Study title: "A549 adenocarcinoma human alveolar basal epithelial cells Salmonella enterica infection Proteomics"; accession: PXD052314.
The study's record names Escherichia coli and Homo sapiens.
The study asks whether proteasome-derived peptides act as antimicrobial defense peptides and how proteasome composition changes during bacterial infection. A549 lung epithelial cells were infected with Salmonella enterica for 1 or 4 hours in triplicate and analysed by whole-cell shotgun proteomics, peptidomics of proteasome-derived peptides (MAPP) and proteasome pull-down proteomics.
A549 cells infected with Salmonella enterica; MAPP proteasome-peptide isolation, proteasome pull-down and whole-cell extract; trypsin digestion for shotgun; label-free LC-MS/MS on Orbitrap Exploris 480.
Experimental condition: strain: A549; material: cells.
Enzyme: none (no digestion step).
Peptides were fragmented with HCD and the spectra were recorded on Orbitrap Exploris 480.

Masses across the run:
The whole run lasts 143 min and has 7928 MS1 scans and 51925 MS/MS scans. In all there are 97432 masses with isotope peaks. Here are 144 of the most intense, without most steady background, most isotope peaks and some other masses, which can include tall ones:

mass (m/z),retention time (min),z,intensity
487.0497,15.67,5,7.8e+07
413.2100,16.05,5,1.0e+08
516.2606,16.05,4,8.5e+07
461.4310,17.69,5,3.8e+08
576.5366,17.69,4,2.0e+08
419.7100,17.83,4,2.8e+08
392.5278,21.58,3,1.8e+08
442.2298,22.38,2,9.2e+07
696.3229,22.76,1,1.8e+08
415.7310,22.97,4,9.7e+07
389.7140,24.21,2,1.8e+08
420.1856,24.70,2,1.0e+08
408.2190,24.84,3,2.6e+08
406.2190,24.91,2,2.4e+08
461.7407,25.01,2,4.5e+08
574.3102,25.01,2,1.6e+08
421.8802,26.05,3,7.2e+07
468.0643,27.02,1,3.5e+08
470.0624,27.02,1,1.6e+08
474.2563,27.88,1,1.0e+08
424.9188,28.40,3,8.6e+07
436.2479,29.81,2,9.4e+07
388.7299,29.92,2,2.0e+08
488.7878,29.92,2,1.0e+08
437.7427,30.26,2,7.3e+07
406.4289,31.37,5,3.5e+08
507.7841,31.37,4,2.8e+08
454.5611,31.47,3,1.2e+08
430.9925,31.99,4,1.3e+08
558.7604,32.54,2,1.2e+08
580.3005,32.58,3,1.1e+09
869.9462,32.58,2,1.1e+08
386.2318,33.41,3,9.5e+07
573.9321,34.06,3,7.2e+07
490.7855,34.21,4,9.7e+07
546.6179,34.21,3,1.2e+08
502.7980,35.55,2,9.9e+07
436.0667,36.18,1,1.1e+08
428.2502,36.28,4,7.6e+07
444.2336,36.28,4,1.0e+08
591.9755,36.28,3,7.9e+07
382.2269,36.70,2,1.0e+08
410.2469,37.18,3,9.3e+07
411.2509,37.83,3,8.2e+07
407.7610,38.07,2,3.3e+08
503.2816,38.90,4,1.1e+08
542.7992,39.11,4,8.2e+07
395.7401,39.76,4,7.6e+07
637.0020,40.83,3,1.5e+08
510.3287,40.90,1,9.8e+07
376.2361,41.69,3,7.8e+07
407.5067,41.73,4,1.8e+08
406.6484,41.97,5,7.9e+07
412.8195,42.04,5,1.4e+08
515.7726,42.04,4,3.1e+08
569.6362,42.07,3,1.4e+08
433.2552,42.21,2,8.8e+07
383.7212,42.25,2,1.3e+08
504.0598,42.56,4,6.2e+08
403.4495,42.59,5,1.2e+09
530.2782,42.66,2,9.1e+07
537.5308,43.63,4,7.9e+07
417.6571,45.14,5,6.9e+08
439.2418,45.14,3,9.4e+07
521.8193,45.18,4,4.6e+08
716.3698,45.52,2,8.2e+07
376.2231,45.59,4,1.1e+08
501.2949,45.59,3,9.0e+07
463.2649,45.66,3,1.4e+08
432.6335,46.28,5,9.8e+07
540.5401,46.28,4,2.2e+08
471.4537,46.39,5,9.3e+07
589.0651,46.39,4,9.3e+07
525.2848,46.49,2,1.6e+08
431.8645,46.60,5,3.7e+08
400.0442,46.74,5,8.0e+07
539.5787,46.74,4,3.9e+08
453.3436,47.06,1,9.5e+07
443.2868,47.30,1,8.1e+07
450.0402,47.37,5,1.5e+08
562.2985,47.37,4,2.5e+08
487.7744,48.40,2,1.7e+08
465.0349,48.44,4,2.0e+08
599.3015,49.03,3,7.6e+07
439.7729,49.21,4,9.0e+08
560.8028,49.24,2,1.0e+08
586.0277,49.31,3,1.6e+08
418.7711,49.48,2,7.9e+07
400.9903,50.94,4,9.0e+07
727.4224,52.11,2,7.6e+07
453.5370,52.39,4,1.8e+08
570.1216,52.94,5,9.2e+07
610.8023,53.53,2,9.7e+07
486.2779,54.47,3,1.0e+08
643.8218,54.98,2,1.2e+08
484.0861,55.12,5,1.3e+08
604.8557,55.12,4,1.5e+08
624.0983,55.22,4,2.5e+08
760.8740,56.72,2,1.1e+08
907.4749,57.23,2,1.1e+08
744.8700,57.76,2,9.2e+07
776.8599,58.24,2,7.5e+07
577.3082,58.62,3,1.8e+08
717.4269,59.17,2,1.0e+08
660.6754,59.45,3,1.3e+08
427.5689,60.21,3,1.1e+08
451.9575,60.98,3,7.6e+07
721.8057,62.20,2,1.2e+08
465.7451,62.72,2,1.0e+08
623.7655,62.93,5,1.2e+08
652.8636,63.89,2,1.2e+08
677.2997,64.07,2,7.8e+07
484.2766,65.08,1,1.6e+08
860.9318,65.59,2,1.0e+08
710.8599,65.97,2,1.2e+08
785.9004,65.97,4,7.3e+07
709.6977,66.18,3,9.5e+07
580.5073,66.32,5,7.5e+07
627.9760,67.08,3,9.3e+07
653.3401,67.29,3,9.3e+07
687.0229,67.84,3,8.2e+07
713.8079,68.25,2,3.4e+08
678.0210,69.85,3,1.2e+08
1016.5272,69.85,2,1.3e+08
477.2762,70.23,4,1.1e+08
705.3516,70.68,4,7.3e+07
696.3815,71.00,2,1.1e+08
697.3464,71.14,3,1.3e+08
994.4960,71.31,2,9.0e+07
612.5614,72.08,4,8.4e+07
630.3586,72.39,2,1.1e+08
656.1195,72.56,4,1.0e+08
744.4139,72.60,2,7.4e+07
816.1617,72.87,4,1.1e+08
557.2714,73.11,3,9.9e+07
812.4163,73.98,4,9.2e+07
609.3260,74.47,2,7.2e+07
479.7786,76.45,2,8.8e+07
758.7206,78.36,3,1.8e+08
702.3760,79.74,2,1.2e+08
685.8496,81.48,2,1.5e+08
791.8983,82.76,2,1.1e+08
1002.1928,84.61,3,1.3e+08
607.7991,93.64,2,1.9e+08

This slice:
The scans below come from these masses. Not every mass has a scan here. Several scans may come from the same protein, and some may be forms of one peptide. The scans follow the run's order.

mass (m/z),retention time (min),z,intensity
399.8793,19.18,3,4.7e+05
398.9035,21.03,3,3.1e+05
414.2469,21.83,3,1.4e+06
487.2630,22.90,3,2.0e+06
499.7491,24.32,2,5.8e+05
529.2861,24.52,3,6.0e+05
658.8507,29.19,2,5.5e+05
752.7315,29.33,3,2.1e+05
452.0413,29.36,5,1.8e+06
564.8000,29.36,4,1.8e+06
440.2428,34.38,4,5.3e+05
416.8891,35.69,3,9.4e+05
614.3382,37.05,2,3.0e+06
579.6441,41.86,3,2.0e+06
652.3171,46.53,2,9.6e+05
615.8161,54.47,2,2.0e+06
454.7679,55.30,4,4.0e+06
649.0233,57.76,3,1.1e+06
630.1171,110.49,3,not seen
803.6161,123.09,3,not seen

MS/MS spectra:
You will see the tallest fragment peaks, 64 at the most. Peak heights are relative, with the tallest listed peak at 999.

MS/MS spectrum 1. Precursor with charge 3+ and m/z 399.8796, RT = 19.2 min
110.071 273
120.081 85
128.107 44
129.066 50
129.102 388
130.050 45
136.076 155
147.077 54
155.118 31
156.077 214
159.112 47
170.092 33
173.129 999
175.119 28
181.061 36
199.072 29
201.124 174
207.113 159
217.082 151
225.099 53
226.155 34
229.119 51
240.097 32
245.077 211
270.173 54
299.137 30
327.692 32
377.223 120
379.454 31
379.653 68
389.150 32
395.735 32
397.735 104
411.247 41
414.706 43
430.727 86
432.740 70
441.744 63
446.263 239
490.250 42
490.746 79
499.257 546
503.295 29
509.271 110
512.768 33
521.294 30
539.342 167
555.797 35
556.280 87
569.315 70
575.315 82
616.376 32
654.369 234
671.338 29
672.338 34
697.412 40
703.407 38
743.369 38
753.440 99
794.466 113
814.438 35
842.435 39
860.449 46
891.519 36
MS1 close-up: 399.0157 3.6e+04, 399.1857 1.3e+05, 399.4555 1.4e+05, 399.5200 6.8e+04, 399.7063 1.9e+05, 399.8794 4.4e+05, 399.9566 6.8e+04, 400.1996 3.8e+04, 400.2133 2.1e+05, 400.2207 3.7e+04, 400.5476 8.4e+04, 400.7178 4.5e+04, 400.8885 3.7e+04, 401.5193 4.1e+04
Peak labels: none
Top hit: unassigned

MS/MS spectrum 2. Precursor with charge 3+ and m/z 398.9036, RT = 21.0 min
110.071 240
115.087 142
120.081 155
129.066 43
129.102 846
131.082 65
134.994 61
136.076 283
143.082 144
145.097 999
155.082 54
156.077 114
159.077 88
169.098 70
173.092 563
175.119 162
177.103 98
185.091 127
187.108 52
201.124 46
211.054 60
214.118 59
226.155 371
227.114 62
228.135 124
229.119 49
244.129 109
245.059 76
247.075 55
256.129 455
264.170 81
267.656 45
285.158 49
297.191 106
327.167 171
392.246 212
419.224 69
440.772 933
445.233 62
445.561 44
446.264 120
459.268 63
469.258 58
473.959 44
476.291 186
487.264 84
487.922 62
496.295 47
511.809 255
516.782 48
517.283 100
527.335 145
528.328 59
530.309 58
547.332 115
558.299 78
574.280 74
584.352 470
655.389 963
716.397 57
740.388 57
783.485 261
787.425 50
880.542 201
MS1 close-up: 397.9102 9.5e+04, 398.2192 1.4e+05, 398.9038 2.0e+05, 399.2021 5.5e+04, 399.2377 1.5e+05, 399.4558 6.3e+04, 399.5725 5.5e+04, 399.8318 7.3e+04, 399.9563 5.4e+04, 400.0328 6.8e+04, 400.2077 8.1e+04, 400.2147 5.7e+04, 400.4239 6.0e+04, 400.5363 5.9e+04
Peak labels: {"175.119": "y1+ +R", "527.335": "y5+", "264.170": "y5++", "584.352": "y6+ +G", "655.389": "y7+ +A", "783.485": "y8+ +K", "392.246": "y8++", "880.542": "y9+ +P", "440.772": "y9++", "476.291": "y10++ +A", "511.809": "y11++ +A", "547.332": "y12++ +A", "173.092": "b2+ +TA", "244.129": "b3+ +A", "155.082": "b2-H2O+", "145.097": "a2+", "115.087": "internal-AA-CO", "129.066": "internal-AG", "143.082": "internal-AA", "169.098": "internal-AP", "214.118": "internal-AAA", "226.155": "internal-PK", "297.191": "internal-APK"}
Top hit: TAAAPKAGPGVVR - confident
Protein: Microtubule-associated protein RP/EB family member 1 (MAPRE1, Q15691)

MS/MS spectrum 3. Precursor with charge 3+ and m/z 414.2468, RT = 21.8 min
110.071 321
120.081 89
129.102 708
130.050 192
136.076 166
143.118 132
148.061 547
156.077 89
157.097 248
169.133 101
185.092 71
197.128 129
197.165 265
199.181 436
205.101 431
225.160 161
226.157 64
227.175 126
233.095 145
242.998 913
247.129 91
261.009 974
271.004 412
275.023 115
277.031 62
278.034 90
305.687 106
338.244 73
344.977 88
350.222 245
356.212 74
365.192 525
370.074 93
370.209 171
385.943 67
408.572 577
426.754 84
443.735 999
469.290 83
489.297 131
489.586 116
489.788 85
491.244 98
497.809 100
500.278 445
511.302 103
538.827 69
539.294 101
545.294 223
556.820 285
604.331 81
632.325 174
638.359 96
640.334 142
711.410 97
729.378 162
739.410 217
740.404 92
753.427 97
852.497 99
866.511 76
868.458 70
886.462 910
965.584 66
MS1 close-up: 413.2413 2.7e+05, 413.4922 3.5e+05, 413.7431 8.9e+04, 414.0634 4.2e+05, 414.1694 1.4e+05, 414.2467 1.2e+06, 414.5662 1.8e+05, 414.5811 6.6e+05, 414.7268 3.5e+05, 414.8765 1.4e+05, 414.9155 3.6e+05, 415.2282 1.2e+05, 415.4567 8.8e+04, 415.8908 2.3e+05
Peak labels: {"148.061": "y1+ +E", "247.129": "y2+ +V", "886.462": "y7+", "443.735": "y7++", "500.278": "y8++ +L", "556.820": "y9++ +L", "497.809": "b8++", "130.050": "y1-H2O+", "868.458": "y7-H2O+", "225.160": "b2-NH3+", "338.244": "b3-NH3+", "169.133": "b3-H2O++", "489.297": "b8-NH3++", "538.827": "b9-NH3++", "408.572": "prec-NH3+++", "511.302": "internal-PERK", "739.410": "internal-PERKEV"}
Top hit: KLLPERKEVE - confident
Protein: DnaJ homolog subfamily A member 1 (DNAJA1, P31689)

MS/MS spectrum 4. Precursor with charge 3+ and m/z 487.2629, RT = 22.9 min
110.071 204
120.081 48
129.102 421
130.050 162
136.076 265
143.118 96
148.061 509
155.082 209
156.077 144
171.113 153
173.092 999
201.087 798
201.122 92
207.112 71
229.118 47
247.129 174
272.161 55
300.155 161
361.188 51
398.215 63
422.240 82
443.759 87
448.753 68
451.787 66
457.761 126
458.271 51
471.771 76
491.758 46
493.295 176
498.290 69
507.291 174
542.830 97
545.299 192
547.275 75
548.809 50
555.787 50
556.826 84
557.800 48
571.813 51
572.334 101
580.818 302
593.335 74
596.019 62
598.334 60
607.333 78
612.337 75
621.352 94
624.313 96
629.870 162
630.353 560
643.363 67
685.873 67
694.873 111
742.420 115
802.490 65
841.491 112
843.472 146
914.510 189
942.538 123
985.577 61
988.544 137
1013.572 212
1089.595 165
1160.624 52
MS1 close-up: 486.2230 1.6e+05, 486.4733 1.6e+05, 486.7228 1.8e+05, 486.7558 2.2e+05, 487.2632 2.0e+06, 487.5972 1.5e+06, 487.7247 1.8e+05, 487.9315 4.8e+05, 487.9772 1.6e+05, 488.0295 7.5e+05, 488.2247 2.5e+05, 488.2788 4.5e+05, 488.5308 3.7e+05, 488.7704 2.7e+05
Peak labels: {"148.061": "y1+ +E", "247.129": "y2+ +V", "988.544": "y9+", "1089.595": "y10+ +T", "545.299": "y10++", "1160.624": "y11+ +A", "580.818": "y11++", "630.353": "y12++ +V", "694.873": "y13++ +E", "201.087": "b2+ +AE", "300.155": "b3+ +V", "557.800": "b11++", "607.333": "b12++ +V", "130.050": "y1-H2O+", "229.118": "y2-H2O+", "571.813": "y11-H2O++", "621.352": "y12-H2O++", "685.873": "y13-H2O++", "173.092": "a2+", "272.161": "a3+", "143.118": "internal-VA-CO", "171.113": "internal-VA", "201.122": "internal-TV"}
Top hit: AEVATGEKRATVVE - confident
Protein: 14-3-3 protein gamma (YWHAG, P61981)

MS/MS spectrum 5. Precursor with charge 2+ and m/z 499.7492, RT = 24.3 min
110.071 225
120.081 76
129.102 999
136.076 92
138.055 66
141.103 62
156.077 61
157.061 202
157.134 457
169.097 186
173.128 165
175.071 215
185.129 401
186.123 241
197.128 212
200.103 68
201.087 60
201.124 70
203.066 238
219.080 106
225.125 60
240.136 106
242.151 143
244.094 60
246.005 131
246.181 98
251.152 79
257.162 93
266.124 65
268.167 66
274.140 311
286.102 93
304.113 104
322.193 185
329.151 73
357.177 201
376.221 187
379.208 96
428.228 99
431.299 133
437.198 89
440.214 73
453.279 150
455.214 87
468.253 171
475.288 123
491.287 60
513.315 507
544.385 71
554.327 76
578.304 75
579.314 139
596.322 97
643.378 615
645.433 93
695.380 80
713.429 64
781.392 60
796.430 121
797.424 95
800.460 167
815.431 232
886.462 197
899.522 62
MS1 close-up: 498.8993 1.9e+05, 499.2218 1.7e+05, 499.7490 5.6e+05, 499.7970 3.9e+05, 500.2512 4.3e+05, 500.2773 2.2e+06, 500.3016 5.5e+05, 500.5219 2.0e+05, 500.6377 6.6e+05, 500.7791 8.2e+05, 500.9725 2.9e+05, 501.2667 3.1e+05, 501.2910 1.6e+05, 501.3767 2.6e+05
Peak labels: {"468.253": "y4+", "596.322": "y5+ +Q", "695.380": "y6+ +V", "796.430": "y7+ +T", "203.066": "b2+ +SD", "304.113": "b3+ +T", "781.392": "b7+", "200.103": "y2-H2O+", "201.087": "y2-NH3+", "286.102": "b3-H2O+", "175.071": "a2+", "110.071": "immonium H"}
Top hit: SDTVQHLQA - probable
Protein: Signal transducer and activator of transcription 6 (STAT6, P42226)
Probably co-isolated: LAGDPAVGKTA, charge 2, m/z 500.28; its peaks: b2+ 185.129, b3+ 242.151, b4+ 357.177, y4+ 376.221, y5+ 475.288, y7+ 643.378, y10+ 886.462

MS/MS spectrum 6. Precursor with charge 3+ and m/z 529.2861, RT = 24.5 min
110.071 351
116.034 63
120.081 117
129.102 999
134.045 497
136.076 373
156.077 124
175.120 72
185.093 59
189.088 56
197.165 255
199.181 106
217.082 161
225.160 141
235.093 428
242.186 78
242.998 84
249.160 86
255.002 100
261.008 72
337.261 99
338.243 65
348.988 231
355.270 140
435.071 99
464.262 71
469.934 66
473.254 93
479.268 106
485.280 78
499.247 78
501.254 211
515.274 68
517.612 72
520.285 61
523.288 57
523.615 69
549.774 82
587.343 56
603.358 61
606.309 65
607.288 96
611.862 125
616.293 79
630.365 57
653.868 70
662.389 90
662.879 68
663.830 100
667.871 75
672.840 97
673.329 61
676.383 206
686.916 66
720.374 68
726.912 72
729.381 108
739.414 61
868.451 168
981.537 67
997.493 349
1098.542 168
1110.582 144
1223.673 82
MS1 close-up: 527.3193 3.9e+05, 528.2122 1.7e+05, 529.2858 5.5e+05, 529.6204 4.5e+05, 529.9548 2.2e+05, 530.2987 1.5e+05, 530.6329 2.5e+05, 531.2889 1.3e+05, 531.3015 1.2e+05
Compared with scan 3, the neutral mass is about 345.12 Da heavier. Moved by the same mass, divided by the ion's charge: scan 3's y7++ to 616.293 (y10++ here), y8++ to 672.840 (y11++ here), y9++ to 729.381 (y12++ here).
Peak labels: {"134.045": "y1+ +D", "235.093": "y2+ +T", "616.293": "y10++", "672.840": "y11++ +L", "729.381": "y12++ +L", "242.186": "b2+ +KL", "355.270": "b3+ +L", "611.862": "b10++", "676.383": "b11++ +E", "726.912": "b12++ +T", "116.034": "y1-H2O+", "217.082": "y2-H2O+", "607.288": "y10-H2O++", "663.830": "y11-H2O++", "720.374": "y12-H2O++", "225.160": "b2-NH3+", "337.261": "b3-H2O+", "338.243": "b3-NH3+", "667.871": "b11-NH3++", "523.288": "prec-H2O+++", "523.615": "prec-NH3+++", "739.414": "internal-PERKEV"}
Top hit: KLLPERKEVEETD - confident
Protein: DnaJ homolog subfamily A member 1 (DNAJA1, P31689)

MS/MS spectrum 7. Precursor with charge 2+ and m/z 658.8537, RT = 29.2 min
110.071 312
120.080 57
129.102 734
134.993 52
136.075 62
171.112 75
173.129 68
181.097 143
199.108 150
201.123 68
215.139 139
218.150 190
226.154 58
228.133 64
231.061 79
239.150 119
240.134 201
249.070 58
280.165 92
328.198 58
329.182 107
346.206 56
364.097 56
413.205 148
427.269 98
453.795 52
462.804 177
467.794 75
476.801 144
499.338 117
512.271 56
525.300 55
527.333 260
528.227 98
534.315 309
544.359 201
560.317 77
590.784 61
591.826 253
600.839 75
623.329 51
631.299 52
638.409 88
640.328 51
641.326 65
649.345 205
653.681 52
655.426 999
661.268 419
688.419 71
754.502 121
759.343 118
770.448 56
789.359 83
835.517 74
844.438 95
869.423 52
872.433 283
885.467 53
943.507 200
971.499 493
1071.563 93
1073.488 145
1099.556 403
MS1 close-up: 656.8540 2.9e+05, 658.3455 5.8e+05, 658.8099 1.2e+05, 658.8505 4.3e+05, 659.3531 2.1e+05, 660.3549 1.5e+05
Peak labels: {"218.150": "y2+ +KA", "346.206": "y3+ +Q", "759.343": "b6+", "872.433": "b7+ +L", "971.499": "b8+ +V", "1099.556": "b9+ +Q", "201.123": "y2-NH3+", "328.198": "y3-H2O+", "329.182": "y3-NH3+", "427.269": "y4-H2O+", "844.438": "a7+", "943.507": "a8+", "1071.563": "a9+"}
Top hit: MVDREQLVQKA - confident
Protein: 14-3-3 protein gamma (YWHAG, P61981)

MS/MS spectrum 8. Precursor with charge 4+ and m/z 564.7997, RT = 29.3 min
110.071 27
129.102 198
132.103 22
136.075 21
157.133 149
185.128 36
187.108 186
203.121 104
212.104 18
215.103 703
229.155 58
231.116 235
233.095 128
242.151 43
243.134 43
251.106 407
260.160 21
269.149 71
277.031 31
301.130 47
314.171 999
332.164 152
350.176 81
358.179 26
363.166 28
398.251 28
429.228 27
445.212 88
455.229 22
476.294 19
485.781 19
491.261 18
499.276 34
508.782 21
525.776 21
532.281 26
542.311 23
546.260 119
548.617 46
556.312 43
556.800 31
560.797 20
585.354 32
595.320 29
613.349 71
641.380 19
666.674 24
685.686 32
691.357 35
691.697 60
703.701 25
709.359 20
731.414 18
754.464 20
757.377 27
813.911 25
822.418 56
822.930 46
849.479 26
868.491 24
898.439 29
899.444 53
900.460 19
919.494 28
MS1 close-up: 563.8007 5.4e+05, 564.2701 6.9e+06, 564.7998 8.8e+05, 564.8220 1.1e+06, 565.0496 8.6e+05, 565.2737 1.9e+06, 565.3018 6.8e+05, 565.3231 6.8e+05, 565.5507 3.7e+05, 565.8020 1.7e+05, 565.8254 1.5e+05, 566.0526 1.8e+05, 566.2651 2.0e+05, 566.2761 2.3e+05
Peak labels: {"132.103": "y1+ +I", "260.160": "y2+ +Q", "849.479": "y7+", "595.320": "y10++ +PNE", "822.418": "y14++", "548.617": "y14+++", "691.357": "y17+++ +KYH", "185.128": "b2+ +AL", "476.294": "b4+ +KY", "613.349": "b5+ +H", "242.151": "y2-H2O+", "243.134": "y2-NH3+", "813.911": "y14-NH3++", "525.776": "b9-NH3++", "157.133": "a2+", "585.354": "a5+", "110.071": "immonium H", "136.075": "immonium Y", "691.697": "y17+++ iso1"}
Top hit: ALKYHPDKNPNEGEKFKQI - probable
Protein: DnaJ homolog subfamily A member 1 (DNAJA1, P31689)

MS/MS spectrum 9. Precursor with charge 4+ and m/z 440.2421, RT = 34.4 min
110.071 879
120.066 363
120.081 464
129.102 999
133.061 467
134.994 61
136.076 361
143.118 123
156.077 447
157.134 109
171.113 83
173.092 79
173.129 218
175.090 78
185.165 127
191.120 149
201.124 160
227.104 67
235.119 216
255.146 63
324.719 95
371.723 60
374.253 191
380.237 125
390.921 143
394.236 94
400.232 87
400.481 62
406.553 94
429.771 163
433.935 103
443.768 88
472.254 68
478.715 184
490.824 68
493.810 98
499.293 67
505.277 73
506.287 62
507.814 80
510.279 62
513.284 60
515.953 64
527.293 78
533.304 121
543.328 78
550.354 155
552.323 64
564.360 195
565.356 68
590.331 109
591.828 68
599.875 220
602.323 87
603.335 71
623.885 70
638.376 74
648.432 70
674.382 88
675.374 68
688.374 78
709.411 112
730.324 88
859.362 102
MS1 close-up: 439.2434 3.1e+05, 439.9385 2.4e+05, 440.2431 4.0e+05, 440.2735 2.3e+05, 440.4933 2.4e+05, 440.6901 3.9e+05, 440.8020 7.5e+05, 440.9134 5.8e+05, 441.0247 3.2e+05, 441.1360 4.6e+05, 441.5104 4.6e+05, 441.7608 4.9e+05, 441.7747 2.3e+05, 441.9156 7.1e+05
Peak labels: {"133.061": "y1+ +N", "235.119": "b2+ +HP", "591.828": "b11++", "371.723": "b7-H2O++", "110.071": "immonium H"}
Top hit: HPGQIVKHGDIKCVLN - possible
Protein: DnaJ homolog subfamily A member 1 (DNAJA1, P31689), if the peptide is right

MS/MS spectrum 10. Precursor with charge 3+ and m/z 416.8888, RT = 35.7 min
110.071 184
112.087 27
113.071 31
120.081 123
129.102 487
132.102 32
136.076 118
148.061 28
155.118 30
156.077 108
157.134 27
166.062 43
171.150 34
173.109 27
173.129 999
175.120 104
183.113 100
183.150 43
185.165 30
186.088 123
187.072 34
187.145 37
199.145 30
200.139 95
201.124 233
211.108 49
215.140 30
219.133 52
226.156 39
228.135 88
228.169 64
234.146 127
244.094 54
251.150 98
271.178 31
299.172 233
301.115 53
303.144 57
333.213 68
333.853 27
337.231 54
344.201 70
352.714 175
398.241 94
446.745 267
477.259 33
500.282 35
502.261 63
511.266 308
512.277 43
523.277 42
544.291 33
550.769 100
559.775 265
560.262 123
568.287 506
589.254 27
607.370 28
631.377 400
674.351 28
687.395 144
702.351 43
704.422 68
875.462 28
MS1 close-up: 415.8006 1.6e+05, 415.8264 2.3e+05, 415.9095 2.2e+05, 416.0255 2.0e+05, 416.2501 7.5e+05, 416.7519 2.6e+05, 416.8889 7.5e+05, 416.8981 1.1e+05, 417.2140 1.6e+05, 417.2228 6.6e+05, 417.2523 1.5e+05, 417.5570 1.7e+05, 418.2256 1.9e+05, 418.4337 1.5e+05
Peak labels: {"175.120": "y1+ +R", "607.370": "y4+ +IYR", "704.422": "y5+ +P", "352.714": "y5++", "446.745": "y7++ +GM", "511.266": "y8++ +E", "568.287": "y9++ +N", "228.135": "b2+ +LN", "477.259": "y3-NH3+", "687.395": "y5-NH3+", "344.201": "y5-NH3++", "875.462": "y7-NH3+", "502.261": "y8-H2O++", "559.775": "y9-NH3++", "211.108": "b2-NH3+", "200.139": "a2+", "301.115": "internal-NEG", "112.087": "immonium R-NH3", "136.076": "immonium Y"}
Top hit: LNEGMPIYRR - confident
Protein: DnaJ homolog subfamily A member 1 (DNAJA1, P31689)

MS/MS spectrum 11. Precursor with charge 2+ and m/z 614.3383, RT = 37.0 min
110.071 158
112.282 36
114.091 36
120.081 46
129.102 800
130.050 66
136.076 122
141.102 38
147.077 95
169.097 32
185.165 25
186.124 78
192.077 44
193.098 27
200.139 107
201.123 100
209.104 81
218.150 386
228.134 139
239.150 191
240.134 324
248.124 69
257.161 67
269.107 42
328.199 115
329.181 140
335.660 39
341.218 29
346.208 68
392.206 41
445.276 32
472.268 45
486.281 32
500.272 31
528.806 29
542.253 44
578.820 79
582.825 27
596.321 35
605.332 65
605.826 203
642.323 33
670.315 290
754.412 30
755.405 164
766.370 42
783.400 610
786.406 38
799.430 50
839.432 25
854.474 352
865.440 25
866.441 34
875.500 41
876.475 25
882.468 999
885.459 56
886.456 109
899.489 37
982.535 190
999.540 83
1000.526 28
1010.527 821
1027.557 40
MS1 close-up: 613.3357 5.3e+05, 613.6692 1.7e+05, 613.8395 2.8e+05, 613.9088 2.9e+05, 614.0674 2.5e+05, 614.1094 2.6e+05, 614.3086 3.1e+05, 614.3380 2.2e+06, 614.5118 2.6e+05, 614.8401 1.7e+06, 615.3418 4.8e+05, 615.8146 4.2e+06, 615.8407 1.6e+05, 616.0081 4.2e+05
Relative to scan 7, the neutral mass is about 89.03 Da lighter. Recurring here: that scan's y2+ and y3+. Shifted by that mass: that scan's b6+ to 670.315 (b5+ here), b7+ to 783.400 (b6+ here), b8+ to 882.468 (b7+ here), b9+ to 1010.527 (b8+ here).
Peak labels: {"218.150": "y2+ +KA", "346.208": "y3+ +Q", "445.276": "y4+ +V", "486.281": "y8++", "542.253": "b4+", "670.315": "b5+ +Q", "335.660": "b5++", "783.400": "b6+ +L", "392.206": "b6++", "882.468": "b7+ +V", "1010.527": "b8+ +Q", "200.139": "y2-H2O+", "201.123": "y2-NH3+", "328.199": "y3-H2O+", "329.181": "y3-NH3+", "766.370": "b6-NH3+", "865.440": "b7-NH3+", "114.091": "a1+", "642.323": "a5+", "755.405": "a6+", "854.474": "a7+", "982.535": "a8+", "605.332": "prec-H2O++", "605.826": "prec-NH3++", "228.134": "internal-VQ", "257.161": "internal-QK", "341.218": "internal-QLV"}
Top hit: (+42.01)-VDREQLVQKA - confident
Protein: 14-3-3 protein gamma (YWHAG, P61981)

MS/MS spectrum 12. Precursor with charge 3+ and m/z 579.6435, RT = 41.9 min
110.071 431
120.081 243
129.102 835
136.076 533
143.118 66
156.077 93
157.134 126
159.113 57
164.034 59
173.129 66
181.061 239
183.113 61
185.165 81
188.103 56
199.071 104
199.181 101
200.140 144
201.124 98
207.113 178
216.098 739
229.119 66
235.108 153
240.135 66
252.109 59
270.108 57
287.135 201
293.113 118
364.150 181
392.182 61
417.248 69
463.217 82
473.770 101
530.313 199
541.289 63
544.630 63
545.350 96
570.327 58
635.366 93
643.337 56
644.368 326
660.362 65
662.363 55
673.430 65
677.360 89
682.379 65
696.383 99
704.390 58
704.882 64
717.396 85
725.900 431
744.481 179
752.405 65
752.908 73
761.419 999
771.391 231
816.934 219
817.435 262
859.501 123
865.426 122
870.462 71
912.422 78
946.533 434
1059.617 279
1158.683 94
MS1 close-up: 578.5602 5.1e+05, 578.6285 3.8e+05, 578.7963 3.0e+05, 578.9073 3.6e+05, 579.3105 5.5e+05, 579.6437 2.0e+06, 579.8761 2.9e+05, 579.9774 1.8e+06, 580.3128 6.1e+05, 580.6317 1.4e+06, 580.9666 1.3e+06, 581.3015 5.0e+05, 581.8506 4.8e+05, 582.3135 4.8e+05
Peak labels: {"417.248": "y3+ +REL", "673.430": "y5+ +KK", "744.481": "y6+ +A", "859.501": "y7+ +D", "946.533": "y8+ +S", "473.770": "y8++", "1059.617": "y9+ +L", "530.313": "y9++", "1158.683": "y10+ +V", "644.368": "y11++ +E", "725.900": "y12++ +Y", "761.419": "y13++ +A", "216.098": "b2+ +SQ", "287.135": "b3+ +A", "635.366": "y11-H2O++", "752.908": "y13-NH3++", "816.934": "y14-NH3++", "199.071": "b2-NH3+", "270.108": "b3-NH3+", "188.103": "a2+", "173.129": "internal-LS-CO", "183.113": "internal-LS-H2O", "200.140": "internal-AK", "201.124": "internal-LS", "207.113": "internal-AY-CO", "229.119": "internal-EV", "235.108": "internal-AY", "293.113": "internal-YE", "364.150": "internal-AYE", "392.182": "internal-YEV", "463.217": "internal-AYEV", "136.076": "immonium Y", "817.435": "y14-NH3++ iso1"}
Top hit: SQAYEVLSDAKKREL - confident
Protein: DnaJ homolog subfamily A member 1 (DNAJA1, P31689)

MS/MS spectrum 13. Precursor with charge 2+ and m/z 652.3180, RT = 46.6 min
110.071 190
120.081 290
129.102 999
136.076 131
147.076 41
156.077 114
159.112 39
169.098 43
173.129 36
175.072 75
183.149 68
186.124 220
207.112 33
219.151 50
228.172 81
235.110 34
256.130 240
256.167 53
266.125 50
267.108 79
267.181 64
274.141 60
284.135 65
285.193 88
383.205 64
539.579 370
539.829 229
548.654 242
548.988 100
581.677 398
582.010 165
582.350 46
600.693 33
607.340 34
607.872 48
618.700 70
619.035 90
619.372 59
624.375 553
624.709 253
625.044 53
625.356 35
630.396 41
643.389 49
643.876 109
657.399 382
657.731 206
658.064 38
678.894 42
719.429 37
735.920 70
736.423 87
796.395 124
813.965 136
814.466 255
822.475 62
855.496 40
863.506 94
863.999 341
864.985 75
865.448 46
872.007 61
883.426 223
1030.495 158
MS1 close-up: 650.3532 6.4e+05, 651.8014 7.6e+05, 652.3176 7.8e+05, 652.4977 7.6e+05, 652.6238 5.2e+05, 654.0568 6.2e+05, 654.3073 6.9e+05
Peak labels: {"156.077": "y1+ +H", "284.135": "y2+ +Q", "383.205": "y3+ +V", "796.395": "y7+", "883.426": "y8+ +S", "1030.495": "y9+ +F", "175.072": "b2+ +SS", "274.141": "b3+ +V", "266.125": "y2-H2O+", "267.108": "y2-NH3+", "256.130": "b3-H2O+", "147.076": "a2+", "110.071": "immonium H", "120.081": "immonium F"}
Top hit: SSVFSGDQLVQH - confident
Protein: Alpha- and gamma-adaptin-binding protein p34 (AAGAB, Q6PD74)

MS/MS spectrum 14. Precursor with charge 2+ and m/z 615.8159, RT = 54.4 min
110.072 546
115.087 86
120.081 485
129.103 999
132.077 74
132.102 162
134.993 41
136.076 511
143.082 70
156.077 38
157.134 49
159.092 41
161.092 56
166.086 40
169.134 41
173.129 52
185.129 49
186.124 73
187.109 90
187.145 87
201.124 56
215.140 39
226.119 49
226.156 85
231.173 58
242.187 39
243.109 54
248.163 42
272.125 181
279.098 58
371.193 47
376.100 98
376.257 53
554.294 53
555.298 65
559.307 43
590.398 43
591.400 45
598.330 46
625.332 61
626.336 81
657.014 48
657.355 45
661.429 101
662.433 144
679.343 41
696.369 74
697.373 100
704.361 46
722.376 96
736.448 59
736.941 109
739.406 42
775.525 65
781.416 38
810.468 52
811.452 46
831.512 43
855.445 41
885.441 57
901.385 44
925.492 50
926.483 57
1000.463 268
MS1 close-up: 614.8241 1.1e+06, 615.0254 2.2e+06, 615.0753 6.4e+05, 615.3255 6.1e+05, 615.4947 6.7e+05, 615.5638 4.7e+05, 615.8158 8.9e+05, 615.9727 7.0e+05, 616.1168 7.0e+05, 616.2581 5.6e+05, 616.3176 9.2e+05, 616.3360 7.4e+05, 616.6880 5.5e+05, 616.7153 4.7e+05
Peak labels: {"132.102": "y1+ +L", "231.173": "y2+ +V", "559.307": "b5+", "722.376": "b6+ +Y", "885.441": "b7+ +Y", "1000.463": "b8+ +D", "704.361": "b6-H2O+", "136.076": "immonium Y"}
Top hit: VKETTYYDVL - confident
Protein: DnaJ homolog subfamily A member 1 (DNAJA1, P31689)

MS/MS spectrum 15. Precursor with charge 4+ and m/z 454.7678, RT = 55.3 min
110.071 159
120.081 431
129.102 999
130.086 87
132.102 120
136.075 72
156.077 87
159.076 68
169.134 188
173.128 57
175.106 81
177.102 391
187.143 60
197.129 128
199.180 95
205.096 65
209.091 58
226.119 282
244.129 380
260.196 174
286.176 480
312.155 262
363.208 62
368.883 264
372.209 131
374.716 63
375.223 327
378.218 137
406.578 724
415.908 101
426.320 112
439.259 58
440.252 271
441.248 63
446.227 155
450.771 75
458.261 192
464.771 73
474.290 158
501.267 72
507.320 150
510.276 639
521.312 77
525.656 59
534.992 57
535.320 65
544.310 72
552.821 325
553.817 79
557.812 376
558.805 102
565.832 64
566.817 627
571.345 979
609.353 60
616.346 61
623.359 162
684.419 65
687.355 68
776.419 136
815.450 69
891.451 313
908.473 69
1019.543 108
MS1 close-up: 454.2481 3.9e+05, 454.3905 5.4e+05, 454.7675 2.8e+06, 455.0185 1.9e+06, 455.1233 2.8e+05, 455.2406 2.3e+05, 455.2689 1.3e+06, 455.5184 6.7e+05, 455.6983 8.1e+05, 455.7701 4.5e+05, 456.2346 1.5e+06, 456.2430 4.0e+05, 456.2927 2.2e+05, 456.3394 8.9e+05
Peak labels: {"132.102": "y1+ +L", "260.196": "y2+ +K", "375.223": "y3+ +D", "474.290": "y4+ +V", "571.345": "y5+ +P", "286.176": "y5++", "684.419": "y6+ +I", "205.096": "b2+ +GF", "776.419": "b7+", "891.451": "b8+ +D", "446.227": "b8++", "1019.543": "b9+ +K", "510.276": "b9++", "566.817": "b10++ +I", "378.218": "b10+++", "623.359": "b11++ +I", "415.908": "b11+++", "501.267": "b9-H2O++", "557.812": "b10-H2O++", "177.102": "a2+", "169.134": "internal-PV-CO", "197.129": "internal-PV", "244.129": "internal-DK", "312.155": "internal-PVD", "440.252": "internal-PVDK", "120.081": "immonium F"}
Top hit: GFKRMGVDKIIPVDKL - confident
Protein: Microtubule-associated protein RP/EB family member 1 (MAPRE1, Q15691)

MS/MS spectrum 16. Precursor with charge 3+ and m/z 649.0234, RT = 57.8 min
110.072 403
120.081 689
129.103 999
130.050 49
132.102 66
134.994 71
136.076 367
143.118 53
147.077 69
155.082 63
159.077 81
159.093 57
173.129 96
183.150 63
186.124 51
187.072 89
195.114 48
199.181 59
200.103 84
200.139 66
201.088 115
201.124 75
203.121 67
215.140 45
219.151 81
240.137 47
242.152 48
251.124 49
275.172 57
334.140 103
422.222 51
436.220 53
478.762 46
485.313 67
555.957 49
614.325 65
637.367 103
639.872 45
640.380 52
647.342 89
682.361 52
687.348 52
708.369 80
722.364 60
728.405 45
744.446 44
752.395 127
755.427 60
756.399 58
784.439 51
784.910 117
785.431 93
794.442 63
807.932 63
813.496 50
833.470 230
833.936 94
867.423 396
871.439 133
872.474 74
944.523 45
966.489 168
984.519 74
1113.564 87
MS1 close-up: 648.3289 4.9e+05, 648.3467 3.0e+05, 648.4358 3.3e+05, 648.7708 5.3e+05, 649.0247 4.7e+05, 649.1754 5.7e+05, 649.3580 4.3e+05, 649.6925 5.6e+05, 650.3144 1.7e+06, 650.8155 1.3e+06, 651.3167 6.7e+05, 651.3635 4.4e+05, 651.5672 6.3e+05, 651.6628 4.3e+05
Peak labels: {"752.395": "y12++", "200.139": "b2+ +AK", "708.369": "b6+", "871.439": "b7+ +Y", "436.220": "b7++", "984.519": "b8+ +I", "687.348": "b11++ +QNF", "807.932": "b13++ +KI", "200.103": "y2-H2O+", "201.088": "y2-NH3+", "944.523": "y8-NH3+", "110.072": "immonium H", "120.081": "immonium F", "136.076": "immonium Y"}
Top hit: AKLEHEYIQNFKILQA - probable
Protein: Microtubule-associated protein RP/EB family member 1 (MAPRE1, Q15691)

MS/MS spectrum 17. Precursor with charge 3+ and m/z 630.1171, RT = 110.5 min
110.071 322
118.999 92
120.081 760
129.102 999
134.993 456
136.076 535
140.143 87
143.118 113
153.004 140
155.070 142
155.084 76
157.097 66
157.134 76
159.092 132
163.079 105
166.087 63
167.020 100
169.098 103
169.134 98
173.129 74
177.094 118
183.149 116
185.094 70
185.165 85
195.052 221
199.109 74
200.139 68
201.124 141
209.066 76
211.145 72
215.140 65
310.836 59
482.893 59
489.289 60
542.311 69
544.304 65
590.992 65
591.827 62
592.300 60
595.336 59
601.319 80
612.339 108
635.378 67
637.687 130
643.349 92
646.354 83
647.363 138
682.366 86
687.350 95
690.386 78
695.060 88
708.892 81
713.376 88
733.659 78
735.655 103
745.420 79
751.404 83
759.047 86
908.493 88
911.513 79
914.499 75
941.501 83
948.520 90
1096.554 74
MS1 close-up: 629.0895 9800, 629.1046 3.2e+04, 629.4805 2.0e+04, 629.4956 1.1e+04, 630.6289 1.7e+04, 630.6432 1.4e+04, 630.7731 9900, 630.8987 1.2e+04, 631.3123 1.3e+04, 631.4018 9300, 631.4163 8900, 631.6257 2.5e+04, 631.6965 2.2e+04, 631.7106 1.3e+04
Peak labels: none
Top hit: unassigned

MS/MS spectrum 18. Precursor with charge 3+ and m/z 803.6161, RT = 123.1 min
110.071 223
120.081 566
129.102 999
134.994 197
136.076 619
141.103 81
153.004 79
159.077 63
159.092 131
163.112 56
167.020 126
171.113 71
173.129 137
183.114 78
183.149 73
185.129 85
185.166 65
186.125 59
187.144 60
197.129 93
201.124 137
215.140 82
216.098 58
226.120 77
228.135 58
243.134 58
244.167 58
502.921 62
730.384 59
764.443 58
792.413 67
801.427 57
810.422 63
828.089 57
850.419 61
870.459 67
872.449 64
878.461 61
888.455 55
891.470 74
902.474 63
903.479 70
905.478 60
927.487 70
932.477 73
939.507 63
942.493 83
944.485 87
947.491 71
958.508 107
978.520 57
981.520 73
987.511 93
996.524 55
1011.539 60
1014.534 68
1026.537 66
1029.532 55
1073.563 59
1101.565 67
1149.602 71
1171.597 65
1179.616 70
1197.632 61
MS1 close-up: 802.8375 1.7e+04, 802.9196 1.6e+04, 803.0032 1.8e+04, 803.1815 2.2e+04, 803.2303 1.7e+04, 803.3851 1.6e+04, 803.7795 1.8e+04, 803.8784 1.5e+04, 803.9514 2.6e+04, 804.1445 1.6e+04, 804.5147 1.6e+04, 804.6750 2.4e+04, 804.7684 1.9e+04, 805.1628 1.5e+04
Peak labels: none
Top hit: unidentified

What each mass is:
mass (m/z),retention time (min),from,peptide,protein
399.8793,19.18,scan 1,not assigned,-
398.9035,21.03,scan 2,TAAAPKAGPGVVR,MAPRE1
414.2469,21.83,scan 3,KLLPERKEVE,DNAJA1
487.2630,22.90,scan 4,AEVATGEKRATVVE,YWHAG
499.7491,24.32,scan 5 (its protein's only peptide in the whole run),SDTVQHLQA,STAT6 (rests on one peptide)
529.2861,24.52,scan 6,KLLPERKEVEETD,DNAJA1
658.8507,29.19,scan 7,MVDREQLVQKA,YWHAG
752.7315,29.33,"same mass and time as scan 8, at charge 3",ALKYHPDKNPNEGEKFKQI,DNAJA1
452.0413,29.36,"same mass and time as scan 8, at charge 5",ALKYHPDKNPNEGEKFKQI,DNAJA1
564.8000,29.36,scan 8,ALKYHPDKNPNEGEKFKQI,DNAJA1
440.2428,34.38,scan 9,HPGQIVKHGDIKCVLN (uncertain),"DNAJA1, if the peptide is right"
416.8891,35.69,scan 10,LNEGMPIYRR,DNAJA1
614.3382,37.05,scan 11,(+42.01)-VDREQLVQKA,YWHAG
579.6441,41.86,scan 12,SQAYEVLSDAKKREL,DNAJA1
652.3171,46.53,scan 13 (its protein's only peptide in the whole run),SSVFSGDQLVQH,AAGAB (rests on one peptide)
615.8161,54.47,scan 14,VKETTYYDVL,DNAJA1
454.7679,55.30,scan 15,GFKRMGVDKIIPVDKL,MAPRE1
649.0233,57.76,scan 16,AKLEHEYIQNFKILQA,MAPRE1
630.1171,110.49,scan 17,not assigned,-
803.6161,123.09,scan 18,not assigned,-

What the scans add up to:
- Scans 2, 15 and 16: 3 peptides of Microtubule-associated protein RP/EB family member 1 (MAPRE1, Q15691). These scans cover residues 65-96 and 169-181 of its 268 residues.
- Scans 3, 6, 8, 10, 12 and 14: 6 peptides of DnaJ homolog subfamily A member 1 (DNAJA1, P31689). These scans cover residues 2-11, 30-63, 304-313 and 344-356 of its 397 residues. Scan 9 may belong here too.
- Scans 4, 7 and 11: 3 peptides of 14-3-3 protein gamma (YWHAG, P61981). These scans cover residues 1-11 and 135-148 of its 247 residues.